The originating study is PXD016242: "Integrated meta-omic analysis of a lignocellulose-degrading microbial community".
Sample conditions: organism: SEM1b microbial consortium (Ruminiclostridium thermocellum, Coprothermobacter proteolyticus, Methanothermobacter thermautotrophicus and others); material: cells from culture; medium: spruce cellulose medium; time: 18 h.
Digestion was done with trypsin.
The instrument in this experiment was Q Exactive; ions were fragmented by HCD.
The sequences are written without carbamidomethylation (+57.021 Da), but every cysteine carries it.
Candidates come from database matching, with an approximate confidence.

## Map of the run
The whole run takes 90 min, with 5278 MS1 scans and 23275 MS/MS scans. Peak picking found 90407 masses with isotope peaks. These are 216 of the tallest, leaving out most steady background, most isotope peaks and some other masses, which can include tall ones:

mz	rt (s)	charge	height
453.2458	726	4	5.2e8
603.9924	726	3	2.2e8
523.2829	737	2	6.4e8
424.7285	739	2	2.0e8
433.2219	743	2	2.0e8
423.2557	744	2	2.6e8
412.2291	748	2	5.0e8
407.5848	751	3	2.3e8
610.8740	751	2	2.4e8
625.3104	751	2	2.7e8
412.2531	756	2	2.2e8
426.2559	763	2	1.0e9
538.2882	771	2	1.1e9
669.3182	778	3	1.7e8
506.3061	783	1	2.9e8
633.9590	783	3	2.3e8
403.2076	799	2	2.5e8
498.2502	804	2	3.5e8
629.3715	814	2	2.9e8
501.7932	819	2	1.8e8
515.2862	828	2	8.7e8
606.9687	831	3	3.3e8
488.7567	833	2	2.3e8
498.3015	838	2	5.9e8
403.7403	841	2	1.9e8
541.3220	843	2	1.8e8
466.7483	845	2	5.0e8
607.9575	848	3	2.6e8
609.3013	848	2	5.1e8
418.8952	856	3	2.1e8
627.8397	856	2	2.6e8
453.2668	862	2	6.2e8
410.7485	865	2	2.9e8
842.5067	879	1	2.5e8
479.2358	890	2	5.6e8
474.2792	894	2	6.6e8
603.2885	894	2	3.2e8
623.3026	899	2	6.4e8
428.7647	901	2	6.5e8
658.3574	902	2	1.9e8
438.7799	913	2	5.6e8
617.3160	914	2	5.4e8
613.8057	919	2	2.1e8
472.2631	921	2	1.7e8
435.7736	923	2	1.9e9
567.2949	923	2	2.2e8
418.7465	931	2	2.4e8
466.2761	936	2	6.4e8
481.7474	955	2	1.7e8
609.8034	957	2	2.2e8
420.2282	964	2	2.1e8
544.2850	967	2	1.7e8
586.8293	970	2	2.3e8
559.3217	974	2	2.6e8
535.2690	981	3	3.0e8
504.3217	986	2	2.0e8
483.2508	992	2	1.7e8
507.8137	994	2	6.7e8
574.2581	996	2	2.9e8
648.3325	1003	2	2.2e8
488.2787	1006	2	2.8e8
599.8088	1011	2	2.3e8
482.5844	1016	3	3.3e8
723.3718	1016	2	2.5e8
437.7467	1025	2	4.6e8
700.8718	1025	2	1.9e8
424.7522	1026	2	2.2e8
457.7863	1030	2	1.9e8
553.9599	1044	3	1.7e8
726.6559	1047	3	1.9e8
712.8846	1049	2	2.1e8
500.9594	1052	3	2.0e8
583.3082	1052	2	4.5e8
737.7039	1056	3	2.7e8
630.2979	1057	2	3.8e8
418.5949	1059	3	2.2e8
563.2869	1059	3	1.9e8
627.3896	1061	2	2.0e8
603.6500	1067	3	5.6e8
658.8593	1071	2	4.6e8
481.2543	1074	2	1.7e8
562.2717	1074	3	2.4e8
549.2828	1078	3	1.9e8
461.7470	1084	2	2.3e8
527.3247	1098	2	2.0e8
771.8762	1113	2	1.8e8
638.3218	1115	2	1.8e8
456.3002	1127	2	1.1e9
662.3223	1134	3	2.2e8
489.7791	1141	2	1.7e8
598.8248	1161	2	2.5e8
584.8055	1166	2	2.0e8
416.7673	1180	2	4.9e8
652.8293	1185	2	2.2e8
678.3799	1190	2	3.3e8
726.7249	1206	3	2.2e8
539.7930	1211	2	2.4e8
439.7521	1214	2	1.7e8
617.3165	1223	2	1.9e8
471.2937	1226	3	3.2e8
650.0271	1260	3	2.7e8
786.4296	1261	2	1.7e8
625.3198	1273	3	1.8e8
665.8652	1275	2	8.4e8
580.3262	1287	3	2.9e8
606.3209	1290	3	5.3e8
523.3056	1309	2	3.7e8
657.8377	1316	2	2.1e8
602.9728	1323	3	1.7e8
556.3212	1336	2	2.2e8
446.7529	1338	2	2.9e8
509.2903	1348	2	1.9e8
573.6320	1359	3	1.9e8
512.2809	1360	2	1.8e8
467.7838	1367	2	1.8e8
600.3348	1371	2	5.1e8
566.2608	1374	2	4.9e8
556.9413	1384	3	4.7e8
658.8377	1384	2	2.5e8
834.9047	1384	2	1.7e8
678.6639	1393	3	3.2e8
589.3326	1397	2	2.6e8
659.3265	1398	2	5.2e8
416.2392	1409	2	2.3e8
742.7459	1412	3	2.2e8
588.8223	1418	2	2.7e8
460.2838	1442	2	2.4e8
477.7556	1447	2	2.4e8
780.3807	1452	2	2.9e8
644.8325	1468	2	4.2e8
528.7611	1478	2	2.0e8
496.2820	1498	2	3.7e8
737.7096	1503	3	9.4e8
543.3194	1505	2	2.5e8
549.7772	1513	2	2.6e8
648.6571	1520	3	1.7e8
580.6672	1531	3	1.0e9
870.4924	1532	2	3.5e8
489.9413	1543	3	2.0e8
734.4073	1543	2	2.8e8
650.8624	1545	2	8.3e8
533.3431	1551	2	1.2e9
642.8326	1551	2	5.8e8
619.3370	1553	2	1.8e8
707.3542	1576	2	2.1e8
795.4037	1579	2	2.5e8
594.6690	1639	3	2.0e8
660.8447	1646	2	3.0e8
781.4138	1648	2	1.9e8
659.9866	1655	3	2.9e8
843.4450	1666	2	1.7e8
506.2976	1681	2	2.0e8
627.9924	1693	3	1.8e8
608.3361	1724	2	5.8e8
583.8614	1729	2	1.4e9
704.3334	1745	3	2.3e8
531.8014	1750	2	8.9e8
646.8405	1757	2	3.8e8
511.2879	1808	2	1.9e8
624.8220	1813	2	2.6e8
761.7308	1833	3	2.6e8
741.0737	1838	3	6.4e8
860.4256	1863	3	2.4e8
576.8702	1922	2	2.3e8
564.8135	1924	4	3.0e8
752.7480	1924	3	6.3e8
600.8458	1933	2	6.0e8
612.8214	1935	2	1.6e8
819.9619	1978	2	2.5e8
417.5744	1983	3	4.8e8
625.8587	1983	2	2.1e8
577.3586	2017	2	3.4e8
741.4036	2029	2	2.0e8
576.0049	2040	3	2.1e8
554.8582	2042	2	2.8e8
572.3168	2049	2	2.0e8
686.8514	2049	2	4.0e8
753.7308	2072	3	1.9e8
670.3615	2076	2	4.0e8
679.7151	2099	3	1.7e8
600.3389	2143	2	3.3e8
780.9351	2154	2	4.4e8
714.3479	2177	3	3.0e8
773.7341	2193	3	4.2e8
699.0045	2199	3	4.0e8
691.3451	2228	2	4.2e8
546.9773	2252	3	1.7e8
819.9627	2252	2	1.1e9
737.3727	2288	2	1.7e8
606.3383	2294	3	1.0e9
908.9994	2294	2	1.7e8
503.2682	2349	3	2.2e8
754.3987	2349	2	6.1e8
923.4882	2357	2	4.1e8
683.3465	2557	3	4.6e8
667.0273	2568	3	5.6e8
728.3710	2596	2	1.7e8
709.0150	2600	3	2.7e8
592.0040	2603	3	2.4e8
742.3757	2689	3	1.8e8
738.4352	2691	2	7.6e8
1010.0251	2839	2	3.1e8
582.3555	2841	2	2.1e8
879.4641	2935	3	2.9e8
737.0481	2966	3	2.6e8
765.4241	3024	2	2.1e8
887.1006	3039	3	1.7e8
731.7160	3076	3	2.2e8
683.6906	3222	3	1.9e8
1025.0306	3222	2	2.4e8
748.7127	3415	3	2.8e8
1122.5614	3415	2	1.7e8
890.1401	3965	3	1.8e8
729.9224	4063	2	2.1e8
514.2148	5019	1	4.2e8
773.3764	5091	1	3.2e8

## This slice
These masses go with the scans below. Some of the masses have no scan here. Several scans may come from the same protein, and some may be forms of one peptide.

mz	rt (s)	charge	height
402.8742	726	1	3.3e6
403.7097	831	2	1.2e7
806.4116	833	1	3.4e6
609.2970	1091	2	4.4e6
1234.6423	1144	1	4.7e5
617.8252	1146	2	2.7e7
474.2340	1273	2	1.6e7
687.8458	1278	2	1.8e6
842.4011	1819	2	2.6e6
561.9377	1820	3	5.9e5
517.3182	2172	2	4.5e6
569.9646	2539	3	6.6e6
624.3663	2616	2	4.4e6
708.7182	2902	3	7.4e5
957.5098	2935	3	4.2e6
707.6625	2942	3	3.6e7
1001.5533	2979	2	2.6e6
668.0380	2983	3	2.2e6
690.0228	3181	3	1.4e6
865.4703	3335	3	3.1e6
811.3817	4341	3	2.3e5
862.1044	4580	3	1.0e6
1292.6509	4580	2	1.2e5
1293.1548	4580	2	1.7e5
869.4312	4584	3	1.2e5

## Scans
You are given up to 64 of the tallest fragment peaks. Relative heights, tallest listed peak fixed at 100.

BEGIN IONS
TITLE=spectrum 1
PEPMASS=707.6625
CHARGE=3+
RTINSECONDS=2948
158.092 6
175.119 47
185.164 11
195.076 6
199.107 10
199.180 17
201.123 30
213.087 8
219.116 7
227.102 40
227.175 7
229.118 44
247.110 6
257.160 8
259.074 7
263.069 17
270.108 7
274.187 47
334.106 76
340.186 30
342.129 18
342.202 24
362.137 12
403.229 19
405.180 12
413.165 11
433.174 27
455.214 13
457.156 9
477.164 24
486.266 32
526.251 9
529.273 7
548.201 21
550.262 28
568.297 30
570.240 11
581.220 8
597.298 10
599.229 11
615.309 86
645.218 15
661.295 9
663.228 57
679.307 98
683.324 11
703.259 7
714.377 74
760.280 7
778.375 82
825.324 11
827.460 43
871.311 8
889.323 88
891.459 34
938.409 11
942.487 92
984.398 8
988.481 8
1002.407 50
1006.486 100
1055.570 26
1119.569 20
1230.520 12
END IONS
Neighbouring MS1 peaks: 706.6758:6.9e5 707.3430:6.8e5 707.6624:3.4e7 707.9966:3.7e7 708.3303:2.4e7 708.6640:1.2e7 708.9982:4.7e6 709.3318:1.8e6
Peak assignments: 175.119 (y1+ +R); 274.187 (y2+ +V); 403.229 (y3+ +E); 550.262 (y4+ +M[Oxidation]); 679.307 (y5+ +E); 778.375 (y6+ +V); 891.459 (y7+ +L); 1119.569 (y9+ +VE); 889.323 (b8+); 1002.407 (b9+ +L); 1230.520 (b11+ +VE); 158.092 (y1-NH3+); 257.160 (y2-NH3+); 486.266 (y4-CH4SO+); 615.309 (y5-CH4SO+); 661.295 (y5-H2O+); 714.377 (y6-CH4SO+); 827.460 (y7-CH4SO+); 1055.570 (y9-CH4SO+); 871.311 (b8-H2O+); 984.398 (b9-H2O+); 342.202 (LVE internal)
Possible peptides: {"TDMVDDPDLVELVEM[Oxidation]EVR": 0.75}

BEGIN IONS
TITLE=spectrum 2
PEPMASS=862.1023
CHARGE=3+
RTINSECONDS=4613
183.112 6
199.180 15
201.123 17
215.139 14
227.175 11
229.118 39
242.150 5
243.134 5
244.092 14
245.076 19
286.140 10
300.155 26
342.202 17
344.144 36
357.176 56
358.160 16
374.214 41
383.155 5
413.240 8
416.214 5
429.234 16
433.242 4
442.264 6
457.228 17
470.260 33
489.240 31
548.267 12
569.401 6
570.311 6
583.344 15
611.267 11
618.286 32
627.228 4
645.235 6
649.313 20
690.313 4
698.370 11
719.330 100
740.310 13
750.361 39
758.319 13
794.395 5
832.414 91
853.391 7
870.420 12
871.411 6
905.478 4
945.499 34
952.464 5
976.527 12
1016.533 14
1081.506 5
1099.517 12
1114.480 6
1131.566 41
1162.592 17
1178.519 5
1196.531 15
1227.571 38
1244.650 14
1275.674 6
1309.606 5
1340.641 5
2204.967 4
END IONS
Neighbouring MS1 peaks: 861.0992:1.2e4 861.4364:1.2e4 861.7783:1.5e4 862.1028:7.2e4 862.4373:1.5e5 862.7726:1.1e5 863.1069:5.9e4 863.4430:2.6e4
Peak assignments: 374.214 (y3+ +QAR); 489.240 (y4+ +D); 618.286 (y5+ +E); 719.330 (y6+ +T); 832.414 (y7+ +I); 945.499 (y8+ +L); 1016.533 (y9+ +A); 1131.566 (y10+ +D); 1244.650 (y11+ +I); 229.118 (b2+ +LD); 357.176 (b3+ +Q); 470.260 (b4+ +I); 583.344 (b5+ +L); 698.370 (b6+ +D); 870.420 (b8+ +GD); 1227.571 (b11+ +LDE); 853.391 (b8-NH3+); 1081.506 (b10-NH3+); 201.123 (a2+); 442.264 (a4+); 199.180 (IL-CO internal); 215.139 (IT internal); 227.175 (IL internal); 242.150 (QI internal); 243.134 (EL internal); 244.092 (DQ internal); 245.076 (DE internal); 286.140 (LDG internal); 300.155 (IDA internal); 342.202 (ILD internal); 344.144 (DLD internal); 358.160 (LDE internal); 413.240 (LIDA internal)
Possible peptides: {"LDQILDGDLDELIDALITEDQAR": 0.99}
Protein: Peptide chain release factor 1 (prfA, L7VKM7, Thermoclostridium stercorarium)

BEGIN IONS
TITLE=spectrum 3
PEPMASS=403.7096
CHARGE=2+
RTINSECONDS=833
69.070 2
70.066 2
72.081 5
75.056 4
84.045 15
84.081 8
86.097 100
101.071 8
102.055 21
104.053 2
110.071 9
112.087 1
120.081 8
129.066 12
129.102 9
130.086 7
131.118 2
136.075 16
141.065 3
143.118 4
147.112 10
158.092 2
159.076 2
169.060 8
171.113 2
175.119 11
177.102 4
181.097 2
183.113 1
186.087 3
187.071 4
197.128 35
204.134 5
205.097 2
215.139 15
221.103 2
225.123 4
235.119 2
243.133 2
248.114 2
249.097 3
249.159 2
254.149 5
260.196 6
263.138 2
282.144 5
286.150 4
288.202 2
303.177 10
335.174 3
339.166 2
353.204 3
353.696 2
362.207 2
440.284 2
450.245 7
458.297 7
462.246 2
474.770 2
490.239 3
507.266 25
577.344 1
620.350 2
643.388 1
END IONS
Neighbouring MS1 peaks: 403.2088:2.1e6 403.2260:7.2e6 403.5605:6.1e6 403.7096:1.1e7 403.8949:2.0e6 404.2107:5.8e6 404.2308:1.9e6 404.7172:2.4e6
Peak assignments: 175.119 (y1+ +R); 303.177 (y2+ +Q); 450.245 (y3+ +F); 507.266 (y4+ +G); 620.350 (y5+ +L); 187.071 (b2+ +EG); 158.092 (y1-NH3+); 286.150 (y2-NH3+); 490.239 (y4-NH3+); 169.060 (b2-H2O+); 282.144 (b3-H2O+); 339.166 (b4-H2O+); 102.055 (a1+); 159.076 (a2+); 143.118 (GL-CO internal); 171.113 (GL internal); 177.102 (GF-CO internal); 205.097 (GF internal); 84.045 (immonium E-H2O); 86.097 (immonium L/I); 101.071 (immonium Q); 112.087 (immonium R-NH3); 120.081 (immonium F)
Possible peptides: {"EGLGFQR": 0.99}
Protein: cysteine-S-conjugate beta-lyase (Cthe_2800, A3DJ70, Acetivibrio thermocellus)

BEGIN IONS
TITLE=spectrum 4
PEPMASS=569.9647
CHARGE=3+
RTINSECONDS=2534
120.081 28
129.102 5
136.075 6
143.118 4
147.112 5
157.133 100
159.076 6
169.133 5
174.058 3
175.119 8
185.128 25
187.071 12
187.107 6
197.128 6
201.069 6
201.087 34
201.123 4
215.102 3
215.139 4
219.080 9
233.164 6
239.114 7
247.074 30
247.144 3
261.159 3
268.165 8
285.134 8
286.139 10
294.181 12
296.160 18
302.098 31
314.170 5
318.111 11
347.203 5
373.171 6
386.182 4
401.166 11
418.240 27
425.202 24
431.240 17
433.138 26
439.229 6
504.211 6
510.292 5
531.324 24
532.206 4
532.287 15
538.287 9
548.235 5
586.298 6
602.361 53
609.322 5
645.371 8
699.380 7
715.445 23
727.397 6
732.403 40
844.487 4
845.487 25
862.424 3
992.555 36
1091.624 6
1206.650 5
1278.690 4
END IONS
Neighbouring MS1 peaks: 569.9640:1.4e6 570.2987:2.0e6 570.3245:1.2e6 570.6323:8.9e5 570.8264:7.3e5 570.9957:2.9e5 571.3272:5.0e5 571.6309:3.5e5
Peak assignments: 147.112 (y1+ +K); 294.181 (y2+ +F); 431.240 (y3+ +H); 532.287 (y4+ +T); 645.371 (y5+ +L); 732.403 (y6+ +S); 845.487 (y7+ +I); 992.555 (y8+ +F); 1091.624 (y9+ +V); 1206.650 (y10+ +D); 185.128 (b2+ +AI); 129.102 (y1-H2O+); 157.133 (a2+); 286.139 (ADV internal); 302.098 (DAD internal); 318.111 (MDA internal); 386.182 (THF internal); 401.166 (DADV internal); 433.138 (MDAD internal); 439.229 (SLTH internal); 120.081 (immonium F)
Possible peptides: {"AIMDADVFISLTHFK": 0.99}
Protein: Ferredoxin (Cthe_1546, A3DFP4, Acetivibrio thermocellus)

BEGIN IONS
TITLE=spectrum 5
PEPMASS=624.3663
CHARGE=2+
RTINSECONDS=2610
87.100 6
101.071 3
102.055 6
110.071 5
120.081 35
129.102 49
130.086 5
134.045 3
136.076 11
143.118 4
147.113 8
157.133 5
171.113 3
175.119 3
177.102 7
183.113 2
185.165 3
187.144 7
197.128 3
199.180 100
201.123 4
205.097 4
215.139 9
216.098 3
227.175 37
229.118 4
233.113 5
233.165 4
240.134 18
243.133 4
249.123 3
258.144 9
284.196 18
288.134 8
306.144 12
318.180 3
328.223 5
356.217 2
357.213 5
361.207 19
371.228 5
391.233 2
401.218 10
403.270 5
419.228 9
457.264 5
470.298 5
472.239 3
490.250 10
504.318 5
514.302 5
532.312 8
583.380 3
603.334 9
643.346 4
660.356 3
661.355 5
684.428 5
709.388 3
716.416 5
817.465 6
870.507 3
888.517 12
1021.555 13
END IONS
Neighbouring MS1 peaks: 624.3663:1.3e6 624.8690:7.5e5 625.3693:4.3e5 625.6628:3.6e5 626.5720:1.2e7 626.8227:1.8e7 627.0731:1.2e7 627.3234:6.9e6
Peak assignments: 134.045 (y1+ +D); 233.113 (y2+ +V); 361.207 (y3+ +K); 490.250 (y4+ +E); 603.334 (y5+ +L); 716.416 (y6+ +I); 817.465 (y7+ +T); 1021.555 (y9+ +GF); 227.175 (b2+ +LL); 284.196 (b3+ +G); 532.312 (b5+ +FT); 472.239 (y4-H2O+); 514.302 (b5-H2O+); 199.180 (a2+); 504.318 (a5+); 143.118 (LG-CO internal); 171.113 (LG internal); 177.102 (GF-CO internal); 187.144 (TI-CO internal); 197.128 (TI-H2O internal); 205.097 (GF internal); 215.139 (TI internal); 240.134 (EK-H2O internal); 243.133 (LE internal); 249.123 (FT internal); 258.144 (EK internal); 288.134 (GFT-H2O internal); 306.144 (GFT internal); 318.180 (LGF internal); 328.223 (TIL internal); 356.217 (ILE internal); 357.213 (EKV internal); 371.228 (LEK internal); 419.228 (LGFT internal); 457.264 (TILE internal); 470.298 (LEKV internal); 102.055 (immonium E); 120.081 (immonium F)
Possible peptides: {"LLGFTILEKVD": 0.99}
Protein: CRISPR type III-A/MTUBE-associated RAMP protein Csm5 (SAMN05660923_02726, A0A1H3DPL7, Tepidimicrobium xylanilyticum)

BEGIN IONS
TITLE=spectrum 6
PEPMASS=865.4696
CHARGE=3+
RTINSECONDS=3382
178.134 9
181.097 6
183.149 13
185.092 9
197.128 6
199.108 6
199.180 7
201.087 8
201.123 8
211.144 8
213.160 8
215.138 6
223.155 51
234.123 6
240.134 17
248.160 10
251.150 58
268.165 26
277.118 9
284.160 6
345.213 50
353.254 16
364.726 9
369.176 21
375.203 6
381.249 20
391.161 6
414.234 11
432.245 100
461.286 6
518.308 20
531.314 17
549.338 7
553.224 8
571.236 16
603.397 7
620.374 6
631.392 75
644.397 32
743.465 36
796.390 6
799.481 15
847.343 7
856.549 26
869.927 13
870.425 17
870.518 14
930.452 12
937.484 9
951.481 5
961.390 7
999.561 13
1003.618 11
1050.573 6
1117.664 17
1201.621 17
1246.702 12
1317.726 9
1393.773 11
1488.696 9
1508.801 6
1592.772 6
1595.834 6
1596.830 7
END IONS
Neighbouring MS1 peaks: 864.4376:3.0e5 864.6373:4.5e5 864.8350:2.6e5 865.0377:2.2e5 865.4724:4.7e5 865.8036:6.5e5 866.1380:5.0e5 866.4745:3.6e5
Peak assignments: no assignments
Possible peptides: no peptide assigned

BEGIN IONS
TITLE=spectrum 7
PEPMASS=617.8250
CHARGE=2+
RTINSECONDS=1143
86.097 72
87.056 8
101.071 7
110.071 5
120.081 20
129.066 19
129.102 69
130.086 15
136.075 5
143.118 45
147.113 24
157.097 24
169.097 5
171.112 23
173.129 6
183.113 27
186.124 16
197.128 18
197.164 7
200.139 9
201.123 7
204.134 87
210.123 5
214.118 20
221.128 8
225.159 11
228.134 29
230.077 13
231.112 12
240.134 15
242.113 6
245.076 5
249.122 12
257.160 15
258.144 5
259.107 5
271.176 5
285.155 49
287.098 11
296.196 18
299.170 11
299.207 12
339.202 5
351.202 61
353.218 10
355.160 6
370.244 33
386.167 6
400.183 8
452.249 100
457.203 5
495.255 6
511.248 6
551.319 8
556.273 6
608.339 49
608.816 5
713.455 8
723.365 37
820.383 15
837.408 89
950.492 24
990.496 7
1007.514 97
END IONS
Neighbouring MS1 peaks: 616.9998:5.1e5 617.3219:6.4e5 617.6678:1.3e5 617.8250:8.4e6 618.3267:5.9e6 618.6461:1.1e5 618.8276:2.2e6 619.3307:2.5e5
Peak assignments: 147.113 (y1+ +K); 204.134 (y2+ +G); 351.202 (y3+ +F); 452.249 (y4+ +T); 551.319 (y5+ +V); 608.339 (y6+ +G); 723.365 (y7+ +D); 837.408 (y8+ +N); 950.492 (y9+ +L); 1007.514 (y10+ +G); 129.066 (b2+ +AG); 228.134 (b3+ +V); 285.155 (b4+ +G); 129.102 (y1-H2O+); 130.086 (y1-NH3+); 186.124 (y2-H2O+); 820.383 (y8-NH3+); 990.496 (y10-NH3+); 210.123 (b3-H2O+); 495.255 (b6-NH3+); 101.071 (a2+); 200.139 (a3+); 257.160 (a4+); 608.816 (p-H2O++); 143.118 (GL-CO internal); 157.097 (GV internal); 171.112 (GL internal); 173.129 (VT-CO internal); 183.113 (VT-H2O internal); 201.123 (VT internal); 214.118 (GVG internal); 221.128 (TF-CO internal); 230.077 (ND internal); 231.112 (TF-H2O internal); 240.134 (GVT-H2O internal); 249.122 (TF internal); 258.144 (GVT internal); 287.098 (NDG internal); 386.167 (NDGV internal); 400.183 (GLND internal); 86.097 (immonium L/I); 87.056 (immonium N); 120.081 (immonium F)
Possible peptides: {"AGVGLNDGVTFGK": 0.99}
Protein: cysteine-S-conjugate beta-lyase (Cthe_2800, A3DJ70, Acetivibrio thermocellus)

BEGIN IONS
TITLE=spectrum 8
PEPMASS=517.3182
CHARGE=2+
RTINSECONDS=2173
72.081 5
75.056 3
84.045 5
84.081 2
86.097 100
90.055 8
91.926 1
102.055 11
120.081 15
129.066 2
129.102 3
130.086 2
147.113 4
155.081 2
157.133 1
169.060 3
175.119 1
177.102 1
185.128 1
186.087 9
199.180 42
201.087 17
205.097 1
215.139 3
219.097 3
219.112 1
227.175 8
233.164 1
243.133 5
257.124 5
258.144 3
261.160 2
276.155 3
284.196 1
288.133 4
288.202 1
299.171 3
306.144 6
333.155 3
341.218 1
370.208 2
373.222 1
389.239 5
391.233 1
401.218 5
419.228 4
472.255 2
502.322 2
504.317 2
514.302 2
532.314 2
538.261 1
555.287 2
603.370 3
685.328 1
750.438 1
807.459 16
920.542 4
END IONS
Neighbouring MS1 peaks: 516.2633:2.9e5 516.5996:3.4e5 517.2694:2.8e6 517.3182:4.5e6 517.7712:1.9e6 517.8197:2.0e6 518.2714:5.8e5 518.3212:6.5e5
Against scan 5, this peptide measures about 214.10 Da lighter. Shared peaks include that scan's b2+, b3+ and b5+. Shifted by that mass: scan 5's y3+ to 147.113 (y1+ here), y4+ to 276.155 (y2+ here), y5+ to 389.239 (y3+ here), y6+ to 502.322 (y4+ here), y7+ to 603.370 (y5+ here).
Peak assignments: 147.113 (y1+ +K); 276.155 (y2+ +E); 389.239 (y3+ +L); 502.322 (y4+ +I); 603.370 (y5+ +T); 750.438 (y6+ +F); 807.459 (y7+ +G); 920.542 (y8+ +L); 227.175 (b2+ +LL); 284.196 (b3+ +G); 532.314 (b5+ +FT); 129.102 (y1-H2O+); 130.086 (y1-NH3+); 258.144 (y2-H2O+); 514.302 (b5-H2O+); 199.180 (a2+); 504.317 (a5+); 177.102 (GF-CO internal); 205.097 (GF internal); 215.139 (TI internal); 243.133 (LE internal); 288.133 (GFT-H2O internal); 306.144 (GFT internal); 419.228 (LGFT internal); 84.045 (immonium E-H2O); 84.081 (immonium K-NH3); 86.097 (immonium L/I); 102.055 (immonium E); 120.081 (immonium F)
Possible peptides: {"LLGFTILEK": 0.99}
Protein: CRISPR type III-A/MTUBE-associated RAMP protein Csm5 (SAMN05660923_02726, A0A1H3DPL7, Tepidimicrobium xylanilyticum)

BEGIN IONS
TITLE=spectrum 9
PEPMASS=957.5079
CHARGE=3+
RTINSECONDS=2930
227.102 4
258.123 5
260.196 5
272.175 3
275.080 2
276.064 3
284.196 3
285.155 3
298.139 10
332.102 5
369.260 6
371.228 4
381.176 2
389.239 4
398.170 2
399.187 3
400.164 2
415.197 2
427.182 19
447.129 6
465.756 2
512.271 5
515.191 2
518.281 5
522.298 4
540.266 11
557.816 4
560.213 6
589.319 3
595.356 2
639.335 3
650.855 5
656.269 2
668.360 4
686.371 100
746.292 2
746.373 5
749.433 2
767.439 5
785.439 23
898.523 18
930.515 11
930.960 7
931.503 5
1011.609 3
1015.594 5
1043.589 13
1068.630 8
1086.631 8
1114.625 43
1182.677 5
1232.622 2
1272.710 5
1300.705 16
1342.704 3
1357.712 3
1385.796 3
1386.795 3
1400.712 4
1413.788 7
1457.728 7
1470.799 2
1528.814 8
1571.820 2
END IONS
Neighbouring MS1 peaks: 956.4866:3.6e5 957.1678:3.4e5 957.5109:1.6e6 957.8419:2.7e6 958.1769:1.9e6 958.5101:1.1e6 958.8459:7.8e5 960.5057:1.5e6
Peak assignments: 260.196 (y2+ +LK); 389.239 (y3+ +E); 518.281 (y4+ +E); 589.319 (y5+ +A); 686.371 (y6+ +P); 785.439 (y7+ +V); 898.523 (y8+ +L); 1011.609 (y9+ +L); 1068.630 (y10+ +G); 1182.677 (y11+ +N); 1342.704 (y12+ +C); 1457.728 (y13+ +D); 369.260 (b3+ +VIR); 595.356 (b5+ +PE); 767.439 (b7+ +AT); 465.756 (b8++ +Y); 1043.589 (b9+ +L); 522.298 (b9++); 1114.625 (b10+ +A); 557.816 (b10++); 1300.705 (b11+ +W); 650.855 (b11++); 1413.788 (b12+ +L); 1528.814 (b13+ +D); 371.228 (y3-H2O+); 668.360 (y6-H2O+); 749.433 (b7-H2O+); 1015.594 (a9+); 1086.631 (a10+); 1272.710 (a11+); 1385.796 (a12+); 227.102 (PE internal); 258.123 (AW internal); 275.080 (CN internal); 276.064 (DC internal); 284.196 (GLL internal); 285.155 (NGL internal); 298.139 (PEA internal); 332.102 (CNG internal); 399.187 (PEAT internal); 415.197 (WLD internal); 427.182 (PAEE internal); 447.129 (DCNG internal); 540.266 (PAEEL internal); 1386.795 (a12+ iso1)
Possible peptides: {"VIRPEATYLAWLDCNGLLVPAEELK": 0.99}
Protein: cysteine-S-conjugate beta-lyase (Cthe_2800, A3DJ70, Acetivibrio thermocellus)

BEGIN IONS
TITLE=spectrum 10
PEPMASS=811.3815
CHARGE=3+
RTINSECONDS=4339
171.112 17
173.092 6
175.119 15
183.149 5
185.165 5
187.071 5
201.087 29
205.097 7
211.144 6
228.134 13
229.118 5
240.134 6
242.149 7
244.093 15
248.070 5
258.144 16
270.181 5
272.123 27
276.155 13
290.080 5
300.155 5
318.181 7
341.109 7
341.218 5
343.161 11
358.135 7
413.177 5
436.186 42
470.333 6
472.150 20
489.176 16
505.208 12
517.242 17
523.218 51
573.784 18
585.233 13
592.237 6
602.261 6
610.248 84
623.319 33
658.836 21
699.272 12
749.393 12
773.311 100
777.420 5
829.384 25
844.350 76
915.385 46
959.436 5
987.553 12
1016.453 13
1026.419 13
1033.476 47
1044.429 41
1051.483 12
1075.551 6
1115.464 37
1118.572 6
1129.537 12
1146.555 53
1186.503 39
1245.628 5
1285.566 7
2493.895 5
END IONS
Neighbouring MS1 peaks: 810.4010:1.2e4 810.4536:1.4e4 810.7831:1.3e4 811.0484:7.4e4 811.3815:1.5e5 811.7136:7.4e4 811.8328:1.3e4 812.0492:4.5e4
Peak assignments: 276.155 (y2+ +EK); 436.186 (y3+ +C); 523.218 (y4+ +S); 610.248 (y5+ +S); 773.311 (y6+ +Y); 844.350 (y7+ +A); 915.385 (y8+ +A); 1044.429 (y9+ +E); 1115.464 (y10+ +A); 1186.503 (y11+ +A); 1285.566 (y12+ +V); 244.093 (b3+ +N[Deamidated]GA); 358.135 (b4+ +N); 489.176 (b5+ +M); 602.261 (b6+ +L); 829.384 (b8+ +NI); 1033.476 (b10+ +FG); 1146.555 (b11+ +L); 1245.628 (b12+ +V); 258.144 (y2-H2O+); 505.208 (y4-H2O+); 592.237 (y5-H2O+); 1026.419 (y9-H2O+); 341.109 (b4-NH3+); 472.150 (b5-NH3+); 585.233 (b6-NH3+); 699.272 (b7-NH3+); 959.436 (b9-NH3+); 1016.453 (b10-NH3+); 1129.537 (b11-NH3+); 1118.572 (a11+); 171.112 (GL internal); 173.092 (AE-CO internal); 201.087 (AE internal); 205.097 (FG internal); 228.134 (LN internal); 242.149 (VAA internal); 248.070 (SC internal); 270.181 (GLV internal); 272.123 (AAE internal); 290.080 (CE internal); 318.181 (IFG internal); 341.218 (LNI internal); 343.161 (AAEA internal)
Possible peptides: {"N[Deamidated]GANMLNIFGLVAAEAAYSSCEK with an M+1 precursor": 0.90}
Protein: cysteine-S-conjugate beta-lyase (Cthe_2800, A3DJ70, Acetivibrio thermocellus)

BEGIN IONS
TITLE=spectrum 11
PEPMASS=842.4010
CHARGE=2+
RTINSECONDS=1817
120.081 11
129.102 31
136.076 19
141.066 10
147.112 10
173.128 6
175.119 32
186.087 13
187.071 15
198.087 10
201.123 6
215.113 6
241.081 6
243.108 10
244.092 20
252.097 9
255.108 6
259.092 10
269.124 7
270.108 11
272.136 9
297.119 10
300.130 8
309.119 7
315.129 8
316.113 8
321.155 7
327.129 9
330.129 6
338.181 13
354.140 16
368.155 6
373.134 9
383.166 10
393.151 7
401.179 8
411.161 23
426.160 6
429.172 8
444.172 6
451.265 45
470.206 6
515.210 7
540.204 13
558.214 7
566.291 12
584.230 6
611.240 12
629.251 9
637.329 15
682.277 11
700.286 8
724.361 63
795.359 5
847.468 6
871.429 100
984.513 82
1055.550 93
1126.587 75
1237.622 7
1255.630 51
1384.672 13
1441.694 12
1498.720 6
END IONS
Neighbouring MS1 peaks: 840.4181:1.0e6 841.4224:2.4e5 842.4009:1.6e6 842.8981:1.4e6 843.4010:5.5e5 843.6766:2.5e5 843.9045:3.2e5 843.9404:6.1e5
Peak assignments: 175.119 (y1+ +R); 338.181 (y2+ +Y); 451.265 (y3+ +L); 566.291 (y4+ +D); 637.329 (y5+ +A); 724.361 (y6+ +S); 871.429 (y7+ +F); 984.513 (y8+ +L); 1055.550 (y9+ +A); 1126.587 (y10+ +A); 1255.630 (y11+ +E); 1384.672 (y12+ +E); 1441.694 (y13+ +G); 1498.720 (y14+ +G); 186.087 (b3+ +GGA); 243.108 (b4+ +G); 300.130 (b5+ +G); 429.172 (b6+ +E); 558.214 (b7+ +E); 629.251 (b8+ +A); 700.286 (b9+ +A); 321.155 (y2-NH3+); 1237.622 (y11-H2O+); 411.161 (b6-H2O+); 540.204 (b7-H2O+); 611.240 (b8-H2O+); 682.277 (b9-H2O+); 795.359 (b10-H2O+); 215.113 (a4+); 272.136 (a5+); 401.179 (a6+); 187.071 (GE internal); 241.081 (EE-H2O internal); 244.092 (GGE internal); 259.092 (EE internal); 315.129 (AGGE internal); 316.113 (GEE internal); 330.129 (EEA internal); 373.134 (GGEE internal); 120.081 (immonium F); 136.076 (immonium Y)
Possible peptides: {"GGAGGEEAALFSADLYR": 0.99}
Protein: Peptide chain release factor 1 (prfA, L7VKM7, Thermoclostridium stercorarium)

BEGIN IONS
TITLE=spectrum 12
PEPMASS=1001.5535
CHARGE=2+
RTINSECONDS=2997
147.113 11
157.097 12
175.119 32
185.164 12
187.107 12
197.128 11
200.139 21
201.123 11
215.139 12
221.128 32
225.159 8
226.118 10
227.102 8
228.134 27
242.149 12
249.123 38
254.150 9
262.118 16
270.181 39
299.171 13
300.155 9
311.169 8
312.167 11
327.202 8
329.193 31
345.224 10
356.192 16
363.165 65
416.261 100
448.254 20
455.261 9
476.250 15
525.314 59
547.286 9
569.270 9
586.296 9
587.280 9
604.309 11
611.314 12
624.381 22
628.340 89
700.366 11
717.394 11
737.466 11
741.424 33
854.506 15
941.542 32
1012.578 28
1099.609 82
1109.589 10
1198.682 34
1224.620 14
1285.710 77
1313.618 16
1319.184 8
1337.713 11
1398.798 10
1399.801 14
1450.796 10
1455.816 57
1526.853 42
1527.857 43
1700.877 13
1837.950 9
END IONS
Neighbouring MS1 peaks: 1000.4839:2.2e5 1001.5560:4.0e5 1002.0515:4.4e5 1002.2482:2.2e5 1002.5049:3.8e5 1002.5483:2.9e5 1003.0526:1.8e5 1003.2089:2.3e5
Peak assignments: 175.119 (y1+ +R); 345.224 (y3+ +GL); 416.261 (y4+ +A); 628.340 (y6+ +PD); 741.424 (y7+ +I); 854.506 (y8+ +I); 941.542 (y9+ +S); 1012.578 (y10+ +A); 1099.609 (y11+ +S); 1198.682 (y12+ +V); 1285.710 (y13+ +S); 1398.798 (y14+ +L); 1455.816 (y15+ +G); 1526.853 (y16+ +A); 249.123 (b2+ +TF); 363.165 (b3+ +N); 476.250 (b4+ +I); 547.286 (b5+ +A); 604.309 (b6+ +G); 717.394 (b7+ +L); 611.314 (y6-NH3+); 586.296 (b6-H2O+); 587.280 (b6-NH3+); 700.366 (b7-NH3+); 221.128 (a2+); 448.254 (a4+); 187.107 (SV internal); 200.139 (NI-CO internal); 201.123 (LS internal); 228.134 (NI internal); 242.149 (IAG internal); 262.118 (FN internal); 299.171 (NIA internal); 356.192 (NIAG internal); 1399.801 (y14+ iso1); 1527.857 (y16+ iso1)
Possible peptides: {"TFNIAGLSVSASIIPDAGLR": 0.99}
Protein: cysteine-S-conjugate beta-lyase (Cthe_2800, A3DJ70, Acetivibrio thermocellus)

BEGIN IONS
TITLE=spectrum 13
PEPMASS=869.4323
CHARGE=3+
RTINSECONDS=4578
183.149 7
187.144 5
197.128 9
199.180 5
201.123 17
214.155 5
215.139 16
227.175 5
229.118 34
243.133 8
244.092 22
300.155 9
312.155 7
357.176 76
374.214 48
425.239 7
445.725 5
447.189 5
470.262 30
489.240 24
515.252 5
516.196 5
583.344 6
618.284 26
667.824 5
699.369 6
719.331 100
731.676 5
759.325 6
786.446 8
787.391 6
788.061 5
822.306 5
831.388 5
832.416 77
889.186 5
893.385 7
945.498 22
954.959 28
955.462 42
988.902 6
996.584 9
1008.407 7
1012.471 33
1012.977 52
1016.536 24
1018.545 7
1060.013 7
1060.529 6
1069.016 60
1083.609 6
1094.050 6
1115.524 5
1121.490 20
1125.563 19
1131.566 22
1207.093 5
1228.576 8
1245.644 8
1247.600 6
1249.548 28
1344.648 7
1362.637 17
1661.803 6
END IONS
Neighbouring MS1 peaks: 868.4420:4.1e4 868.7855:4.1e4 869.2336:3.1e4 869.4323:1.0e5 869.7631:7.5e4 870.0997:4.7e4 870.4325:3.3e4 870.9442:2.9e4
Relative to scan 2, the neutral mass is about 21.99 Da heavier. Recurring here: scan 2's y3+, y4+, y5+, y6+, y7+, y8+, y9+ and y10+. Shifted by that mass: that scan's b11+ to 1249.548.
Peak assignments: 374.214 (y3+ +QAR); 489.240 (y4+ +D); 618.284 (y5+ +E); 719.331 (y6+ +T); 832.416 (y7+ +I); 945.498 (y8+ +L); 1016.536 (y9+ +A); 1131.566 (y10+ +D); 954.959 (y17++); 1012.471 (y18++ +D); 1069.016 (y19++ +L); 1125.563 (y20++ +I); 229.118 (b2+ +LD); 357.176 (b3+ +Q); 470.262 (b4+ +I); 583.344 (b5+ +L); 1249.548 (b11+); 1362.637 (b12+ +L); 1060.013 (y19-H2O++); 201.123 (a2+); 187.144 (IT-CO internal); 197.128 (IT-H2O internal); 199.180 (IL-CO internal); 215.139 (IT internal); 227.175 (IL internal); 243.133 (EL internal); 244.092 (DQ internal); 300.155 (IDA internal); 955.462 (y17++ iso1); 1012.977 (y18++ iso1)
Possible peptides: {"LDQILDGDLDELIDALITEDQAR + a sodium ion in place of a proton (+21.982 Da) (site open)": 0.90}
Protein: Peptide chain release factor 1 (prfA, L7VKM7, Thermoclostridium stercorarium)

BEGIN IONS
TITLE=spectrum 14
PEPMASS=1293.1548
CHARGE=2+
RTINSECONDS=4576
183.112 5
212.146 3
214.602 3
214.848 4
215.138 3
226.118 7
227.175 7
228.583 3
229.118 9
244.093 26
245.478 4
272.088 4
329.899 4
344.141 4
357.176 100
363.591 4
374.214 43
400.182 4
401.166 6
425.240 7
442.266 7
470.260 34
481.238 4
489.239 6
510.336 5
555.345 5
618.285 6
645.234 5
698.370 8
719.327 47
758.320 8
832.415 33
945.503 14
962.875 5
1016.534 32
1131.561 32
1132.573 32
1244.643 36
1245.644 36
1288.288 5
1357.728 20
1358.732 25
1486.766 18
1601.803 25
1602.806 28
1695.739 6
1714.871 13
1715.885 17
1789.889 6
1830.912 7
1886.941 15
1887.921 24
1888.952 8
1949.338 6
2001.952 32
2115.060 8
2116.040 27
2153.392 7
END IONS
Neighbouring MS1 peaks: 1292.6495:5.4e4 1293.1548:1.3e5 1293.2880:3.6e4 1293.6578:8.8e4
Peak assignments: 374.214 (y3+ +QAR); 489.239 (y4+ +D); 618.285 (y5+ +E); 719.327 (y6+ +T); 832.415 (y7+ +I); 945.503 (y8+ +L); 1016.534 (y9+ +A); 1131.561 (y10+ +D); 1244.643 (y11+ +I); 1357.728 (y12+ +L); 1486.766 (y13+ +E); 1601.803 (y14+ +D); 1714.871 (y15+ +L); 1886.941 (y17+ +GD); 2001.952 (y18+ +D); 2115.060 (y19+ +L); 229.118 (b2+ +LD); 357.176 (b3+ +Q); 470.260 (b4+ +I); 698.370 (b6+ +LD); 442.266 (a4+); 215.138 (IT internal); 227.175 (IL internal); 244.093 (DQ internal); 401.166 (LDGD internal); 1132.573 (y10+ iso1); 1245.644 (y11+ iso1); 1358.732 (y12+ iso1); 1602.806 (y14+ iso1); 1715.885 (y15+ iso1)
Possible peptides: {"LDQILDGDLDELIDALITEDQAR with an M+1 precursor": 0.99}
Protein: Peptide chain release factor 1 (prfA, L7VKM7, Thermoclostridium stercorarium)

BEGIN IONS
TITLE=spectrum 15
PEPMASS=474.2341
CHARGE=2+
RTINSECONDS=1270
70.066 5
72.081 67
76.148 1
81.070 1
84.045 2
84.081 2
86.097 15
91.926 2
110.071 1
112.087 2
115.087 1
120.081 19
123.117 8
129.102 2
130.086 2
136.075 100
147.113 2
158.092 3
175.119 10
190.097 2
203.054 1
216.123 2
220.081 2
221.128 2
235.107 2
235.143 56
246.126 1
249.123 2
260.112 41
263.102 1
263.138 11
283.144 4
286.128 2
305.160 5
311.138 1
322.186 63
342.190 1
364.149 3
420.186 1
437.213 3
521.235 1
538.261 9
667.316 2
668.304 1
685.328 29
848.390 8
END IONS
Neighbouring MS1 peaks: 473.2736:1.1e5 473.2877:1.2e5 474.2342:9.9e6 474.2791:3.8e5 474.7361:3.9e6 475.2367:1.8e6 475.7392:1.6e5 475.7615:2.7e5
Peak assignments: no assignments
Possible peptides: unknown

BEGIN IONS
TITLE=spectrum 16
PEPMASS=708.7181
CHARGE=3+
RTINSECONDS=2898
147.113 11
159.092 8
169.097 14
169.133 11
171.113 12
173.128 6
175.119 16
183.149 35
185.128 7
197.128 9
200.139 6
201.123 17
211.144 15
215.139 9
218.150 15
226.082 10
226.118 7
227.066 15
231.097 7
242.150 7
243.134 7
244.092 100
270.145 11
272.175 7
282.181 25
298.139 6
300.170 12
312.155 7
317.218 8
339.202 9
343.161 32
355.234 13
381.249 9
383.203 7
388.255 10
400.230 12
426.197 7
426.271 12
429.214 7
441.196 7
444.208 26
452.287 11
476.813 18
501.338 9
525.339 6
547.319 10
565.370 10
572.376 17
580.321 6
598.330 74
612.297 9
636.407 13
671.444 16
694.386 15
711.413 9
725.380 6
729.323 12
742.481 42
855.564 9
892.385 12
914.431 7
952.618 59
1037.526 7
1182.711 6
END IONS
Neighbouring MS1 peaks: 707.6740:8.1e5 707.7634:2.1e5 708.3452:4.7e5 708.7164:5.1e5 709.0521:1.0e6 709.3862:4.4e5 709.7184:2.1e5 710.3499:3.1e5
Peak assignments: 147.113 (y1+ +K); 218.150 (y2+ +A); 317.218 (y3+ +V); 388.255 (y4+ +A); 501.338 (y5+ +L); 572.376 (y6+ +A); 671.444 (y7+ +V); 742.481 (y8+ +A); 855.564 (y9+ +I); 952.618 (y10+ +P); 476.813 (y10++); 1182.711 (y12+ +TE); 244.092 (b2+ +DQ); 343.161 (b3+ +V); 444.208 (b4+ +T); 612.297 (b6+ +PA); 725.380 (b7+ +L); 200.139 (y2-H2O+); 201.123 (y2-NH3+); 226.082 (b2-H2O+); 227.066 (b2-NH3+); 426.197 (b4-H2O+); 169.097 (PA internal); 171.113 (LG internal); 183.149 (PI-CO internal); 185.128 (AL internal); 211.144 (PI internal); 231.097 (TE internal); 242.150 (ALG internal); 270.145 (TPA internal); 282.181 (PAL internal); 339.202 (PALG internal); 355.234 (IAVA internal); 381.249 (PIAV internal); 452.287 (PIAVA internal); 565.370 (PIAVAL internal)
Possible peptides: {"DQVTPALGCTEPIAVALAVAK": 0.99}
Protein: UPF0597 protein TEPIRE1_2746 (TEPIRE1_2746, F4LUK2, Tepidanaerobacter acetatoxydans)

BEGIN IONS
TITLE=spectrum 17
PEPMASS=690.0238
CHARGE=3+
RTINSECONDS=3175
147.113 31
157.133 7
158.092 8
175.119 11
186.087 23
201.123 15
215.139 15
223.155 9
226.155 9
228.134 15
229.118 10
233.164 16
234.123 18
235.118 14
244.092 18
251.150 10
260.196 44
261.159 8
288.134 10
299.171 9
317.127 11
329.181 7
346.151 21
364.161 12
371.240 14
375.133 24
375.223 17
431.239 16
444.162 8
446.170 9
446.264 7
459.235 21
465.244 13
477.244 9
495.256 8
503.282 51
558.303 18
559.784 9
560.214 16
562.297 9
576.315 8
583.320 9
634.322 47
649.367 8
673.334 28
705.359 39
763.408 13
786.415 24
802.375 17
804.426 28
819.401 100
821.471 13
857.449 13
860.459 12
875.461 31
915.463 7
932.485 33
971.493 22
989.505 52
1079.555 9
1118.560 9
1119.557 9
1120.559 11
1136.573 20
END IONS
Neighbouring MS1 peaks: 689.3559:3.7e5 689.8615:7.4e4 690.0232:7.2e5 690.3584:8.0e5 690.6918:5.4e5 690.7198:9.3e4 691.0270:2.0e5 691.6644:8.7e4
Peak assignments: 147.113 (y1+ +K); 260.196 (y2+ +I); 375.223 (y3+ +D); 446.264 (y4+ +A); 503.282 (y5+ +G); 634.322 (y6+ +M); 705.359 (y7+ +A); 819.401 (y8+ +N); 932.485 (y9+ +L); 1079.555 (y10+ +F); 364.161 (b3+ +EPH); 477.244 (b4+ +I); 576.315 (b5+ +V); 804.426 (b7+ +DL); 875.461 (b8+ +A); 989.505 (b9+ +N); 495.256 (b9++); 1136.573 (b10+ +F); 802.375 (y8-NH3+); 915.463 (y9-NH3+); 346.151 (b3-H2O+); 459.235 (b4-H2O+); 558.303 (b5-H2O+); 673.334 (b6-H2O+); 786.415 (b7-H2O+); 857.449 (b8-H2O+); 971.493 (b9-H2O+); 1118.560 (b10-H2O+); 559.784 (b10-H2O++); 158.092 (AN-CO internal); 186.087 (AN internal); 201.123 (DL-CO internal); 223.155 (HI-CO internal); 228.134 (LN internal); 229.118 (DL internal); 233.164 (FL-CO internal); 235.118 (PH internal); 244.092 (GAD internal); 251.150 (HI internal); 261.159 (FL internal); 299.171 (LAN internal); 317.127 (NAM internal); 375.133 (MGAD internal); 465.244 (HIVD internal); 562.297 (PHIVD internal); 1119.557 (b10-H2O+ iso1); 1120.559 (b10-H2O+ iso2)
Possible peptides: {"EPHIVDLANFLNAMGADIK": 0.99}
Protein: UDP-N-acetylglucosamine 1-carboxyvinyltransferase (murA3, L7VTM8, Thermoclostridium stercorarium)

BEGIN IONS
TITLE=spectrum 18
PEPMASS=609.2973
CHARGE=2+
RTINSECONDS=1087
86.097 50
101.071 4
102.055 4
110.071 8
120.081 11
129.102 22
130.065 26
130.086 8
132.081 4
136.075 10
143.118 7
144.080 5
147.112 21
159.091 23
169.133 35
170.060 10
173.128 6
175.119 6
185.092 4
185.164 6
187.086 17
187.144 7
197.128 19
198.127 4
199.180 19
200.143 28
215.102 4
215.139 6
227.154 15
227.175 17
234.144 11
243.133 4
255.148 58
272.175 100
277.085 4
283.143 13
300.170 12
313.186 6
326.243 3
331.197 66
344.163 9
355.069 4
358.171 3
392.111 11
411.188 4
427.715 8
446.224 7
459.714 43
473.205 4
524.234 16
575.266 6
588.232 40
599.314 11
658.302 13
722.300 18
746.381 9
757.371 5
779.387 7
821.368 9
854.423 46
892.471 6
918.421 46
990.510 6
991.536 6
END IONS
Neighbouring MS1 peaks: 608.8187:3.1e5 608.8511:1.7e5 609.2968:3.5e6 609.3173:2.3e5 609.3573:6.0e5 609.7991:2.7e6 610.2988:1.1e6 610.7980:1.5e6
Peak assignments: 147.112 (y1+ +K); 234.144 (y2+ +S); 331.197 (y3+ +P); 446.224 (y4+ +D); 575.266 (y5+ +E); 722.300 (y6+ +M[Oxidation]); 821.368 (y7+ +V); 411.188 (y7++); 918.421 (y8+ +P); 459.714 (y8++); 300.170 (b2+ +WL); 129.102 (y1-H2O+); 130.086 (y1-NH3+); 313.186 (y3-H2O+); 658.302 (y6-CH4SO+); 757.371 (y7-CH4SO+); 854.423 (y8-CH4SO+); 427.715 (y8-CH4SO++); 272.175 (a2+); 169.133 (PV-CO internal); 185.092 (PS internal); 197.128 (PV internal); 277.085 (M[Oxidation]E internal); 344.163 (PVM[Oxidation] internal); 392.111 (M[Oxidation]ED internal); 473.205 (PVM[Oxidation]E internal); 588.232 (PVM[Oxidation]ED internal); 86.097 (immonium L/I); 102.055 (immonium E); 159.091 (immonium W)
Possible peptides: {"WLPVM[Oxidation]EDPSK": 0.99}
Protein: Serine-pyruvate aminotransferase/archaeal aspartate aminotransferase (Anamo_1703, I4BYD9, Acetomicrobium mobile)
Looks chimeric with: ILVINSGSSSLK/2 at m/z 609.36, with 227.175 (b2+); 326.243 (b3+); 779.387 (y8+); 892.471 (y9+); 991.536 (y10+)

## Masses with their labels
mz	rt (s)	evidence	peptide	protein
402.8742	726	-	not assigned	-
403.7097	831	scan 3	EGLGFQR	cysteine-S-conjugate beta-lyase (A3DJ70)
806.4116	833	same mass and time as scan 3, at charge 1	EGLGFQR	cysteine-S-conjugate beta-lyase (A3DJ70)
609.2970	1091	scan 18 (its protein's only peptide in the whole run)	WLPVM[Oxidation]EDPSK	Serine-pyruvate aminotransferase/archaeal aspartate aminotransferase (I4BYD9) (rests on one peptide)
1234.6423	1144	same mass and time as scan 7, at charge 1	AGVGLNDGVTFGK	cysteine-S-conjugate beta-lyase (A3DJ70)
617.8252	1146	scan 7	AGVGLNDGVTFGK	cysteine-S-conjugate beta-lyase (A3DJ70)
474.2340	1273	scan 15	not assigned	-
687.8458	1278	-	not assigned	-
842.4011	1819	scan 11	GGAGGEEAALFSADLYR	prfA
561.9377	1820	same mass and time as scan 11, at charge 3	GGAGGEEAALFSADLYR	prfA
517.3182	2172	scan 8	LLGFTILEK	CRISPR type III-A/MTUBE-associated RAMP protein Csm5 (A0A1H3DPL7)
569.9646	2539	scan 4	AIMDADVFISLTHFK	Ferredoxin (A3DFP4)
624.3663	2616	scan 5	LLGFTILEKVD	CRISPR type III-A/MTUBE-associated RAMP protein Csm5 (A0A1H3DPL7)
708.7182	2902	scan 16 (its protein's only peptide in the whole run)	DQVTPALGCTEPIAVALAVAK	UPF0597 protein TEPIRE1_2746 (F4LUK2) (rests on one peptide)
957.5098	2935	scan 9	VIRPEATYLAWLDCNGLLVPAEELK	cysteine-S-conjugate beta-lyase (A3DJ70)
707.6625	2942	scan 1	TDMVDDPDLVELVEM[Oxidation]EVR (uncertain)	-
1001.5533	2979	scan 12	TFNIAGLSVSASIIPDAGLR	cysteine-S-conjugate beta-lyase (A3DJ70)
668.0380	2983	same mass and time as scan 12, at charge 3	TFNIAGLSVSASIIPDAGLR	cysteine-S-conjugate beta-lyase (A3DJ70)
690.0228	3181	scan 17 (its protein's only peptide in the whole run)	EPHIVDLANFLNAMGADIK	murA3 (rests on one peptide)
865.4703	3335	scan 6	not assigned	-
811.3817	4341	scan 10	N[Deamidated]GANMLNIFGLVAAEAAYSSCEK with an M+1 precursor	cysteine-S-conjugate beta-lyase (A3DJ70)
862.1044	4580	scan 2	LDQILDGDLDELIDALITEDQAR	prfA
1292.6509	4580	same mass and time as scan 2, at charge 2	LDQILDGDLDELIDALITEDQAR	prfA
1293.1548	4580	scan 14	LDQILDGDLDELIDALITEDQAR with an M+1 precursor	prfA
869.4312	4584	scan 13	LDQILDGDLDELIDALITEDQAR + a sodium ion in place of a proton (+21.982 Da) (site open)	prfA

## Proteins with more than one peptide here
- Scans 2, 11, 13 and 14: 2 peptides of Peptide chain release factor 1 (prfA, L7VKM7, Thermoclostridium stercorarium). These scans cover residues 116-132 and 328-350 of its 356 residues.
- Scans 3, 7, 9, 10 and 12: 5 peptides of cysteine-S-conjugate beta-lyase (Cthe_2800, A3DJ70, Acetivibrio thermocellus). These scans cover residues 237-256, 266-288, 317-341 and 348-367 of its 393 residues.
- Scans 5 and 8: 2 peptides of CRISPR type III-A/MTUBE-associated RAMP protein Csm5 (SAMN05660923_02726, A0A1H3DPL7, Tepidimicrobium xylanilyticum). These scans cover residues 175-185 of its 186 residues.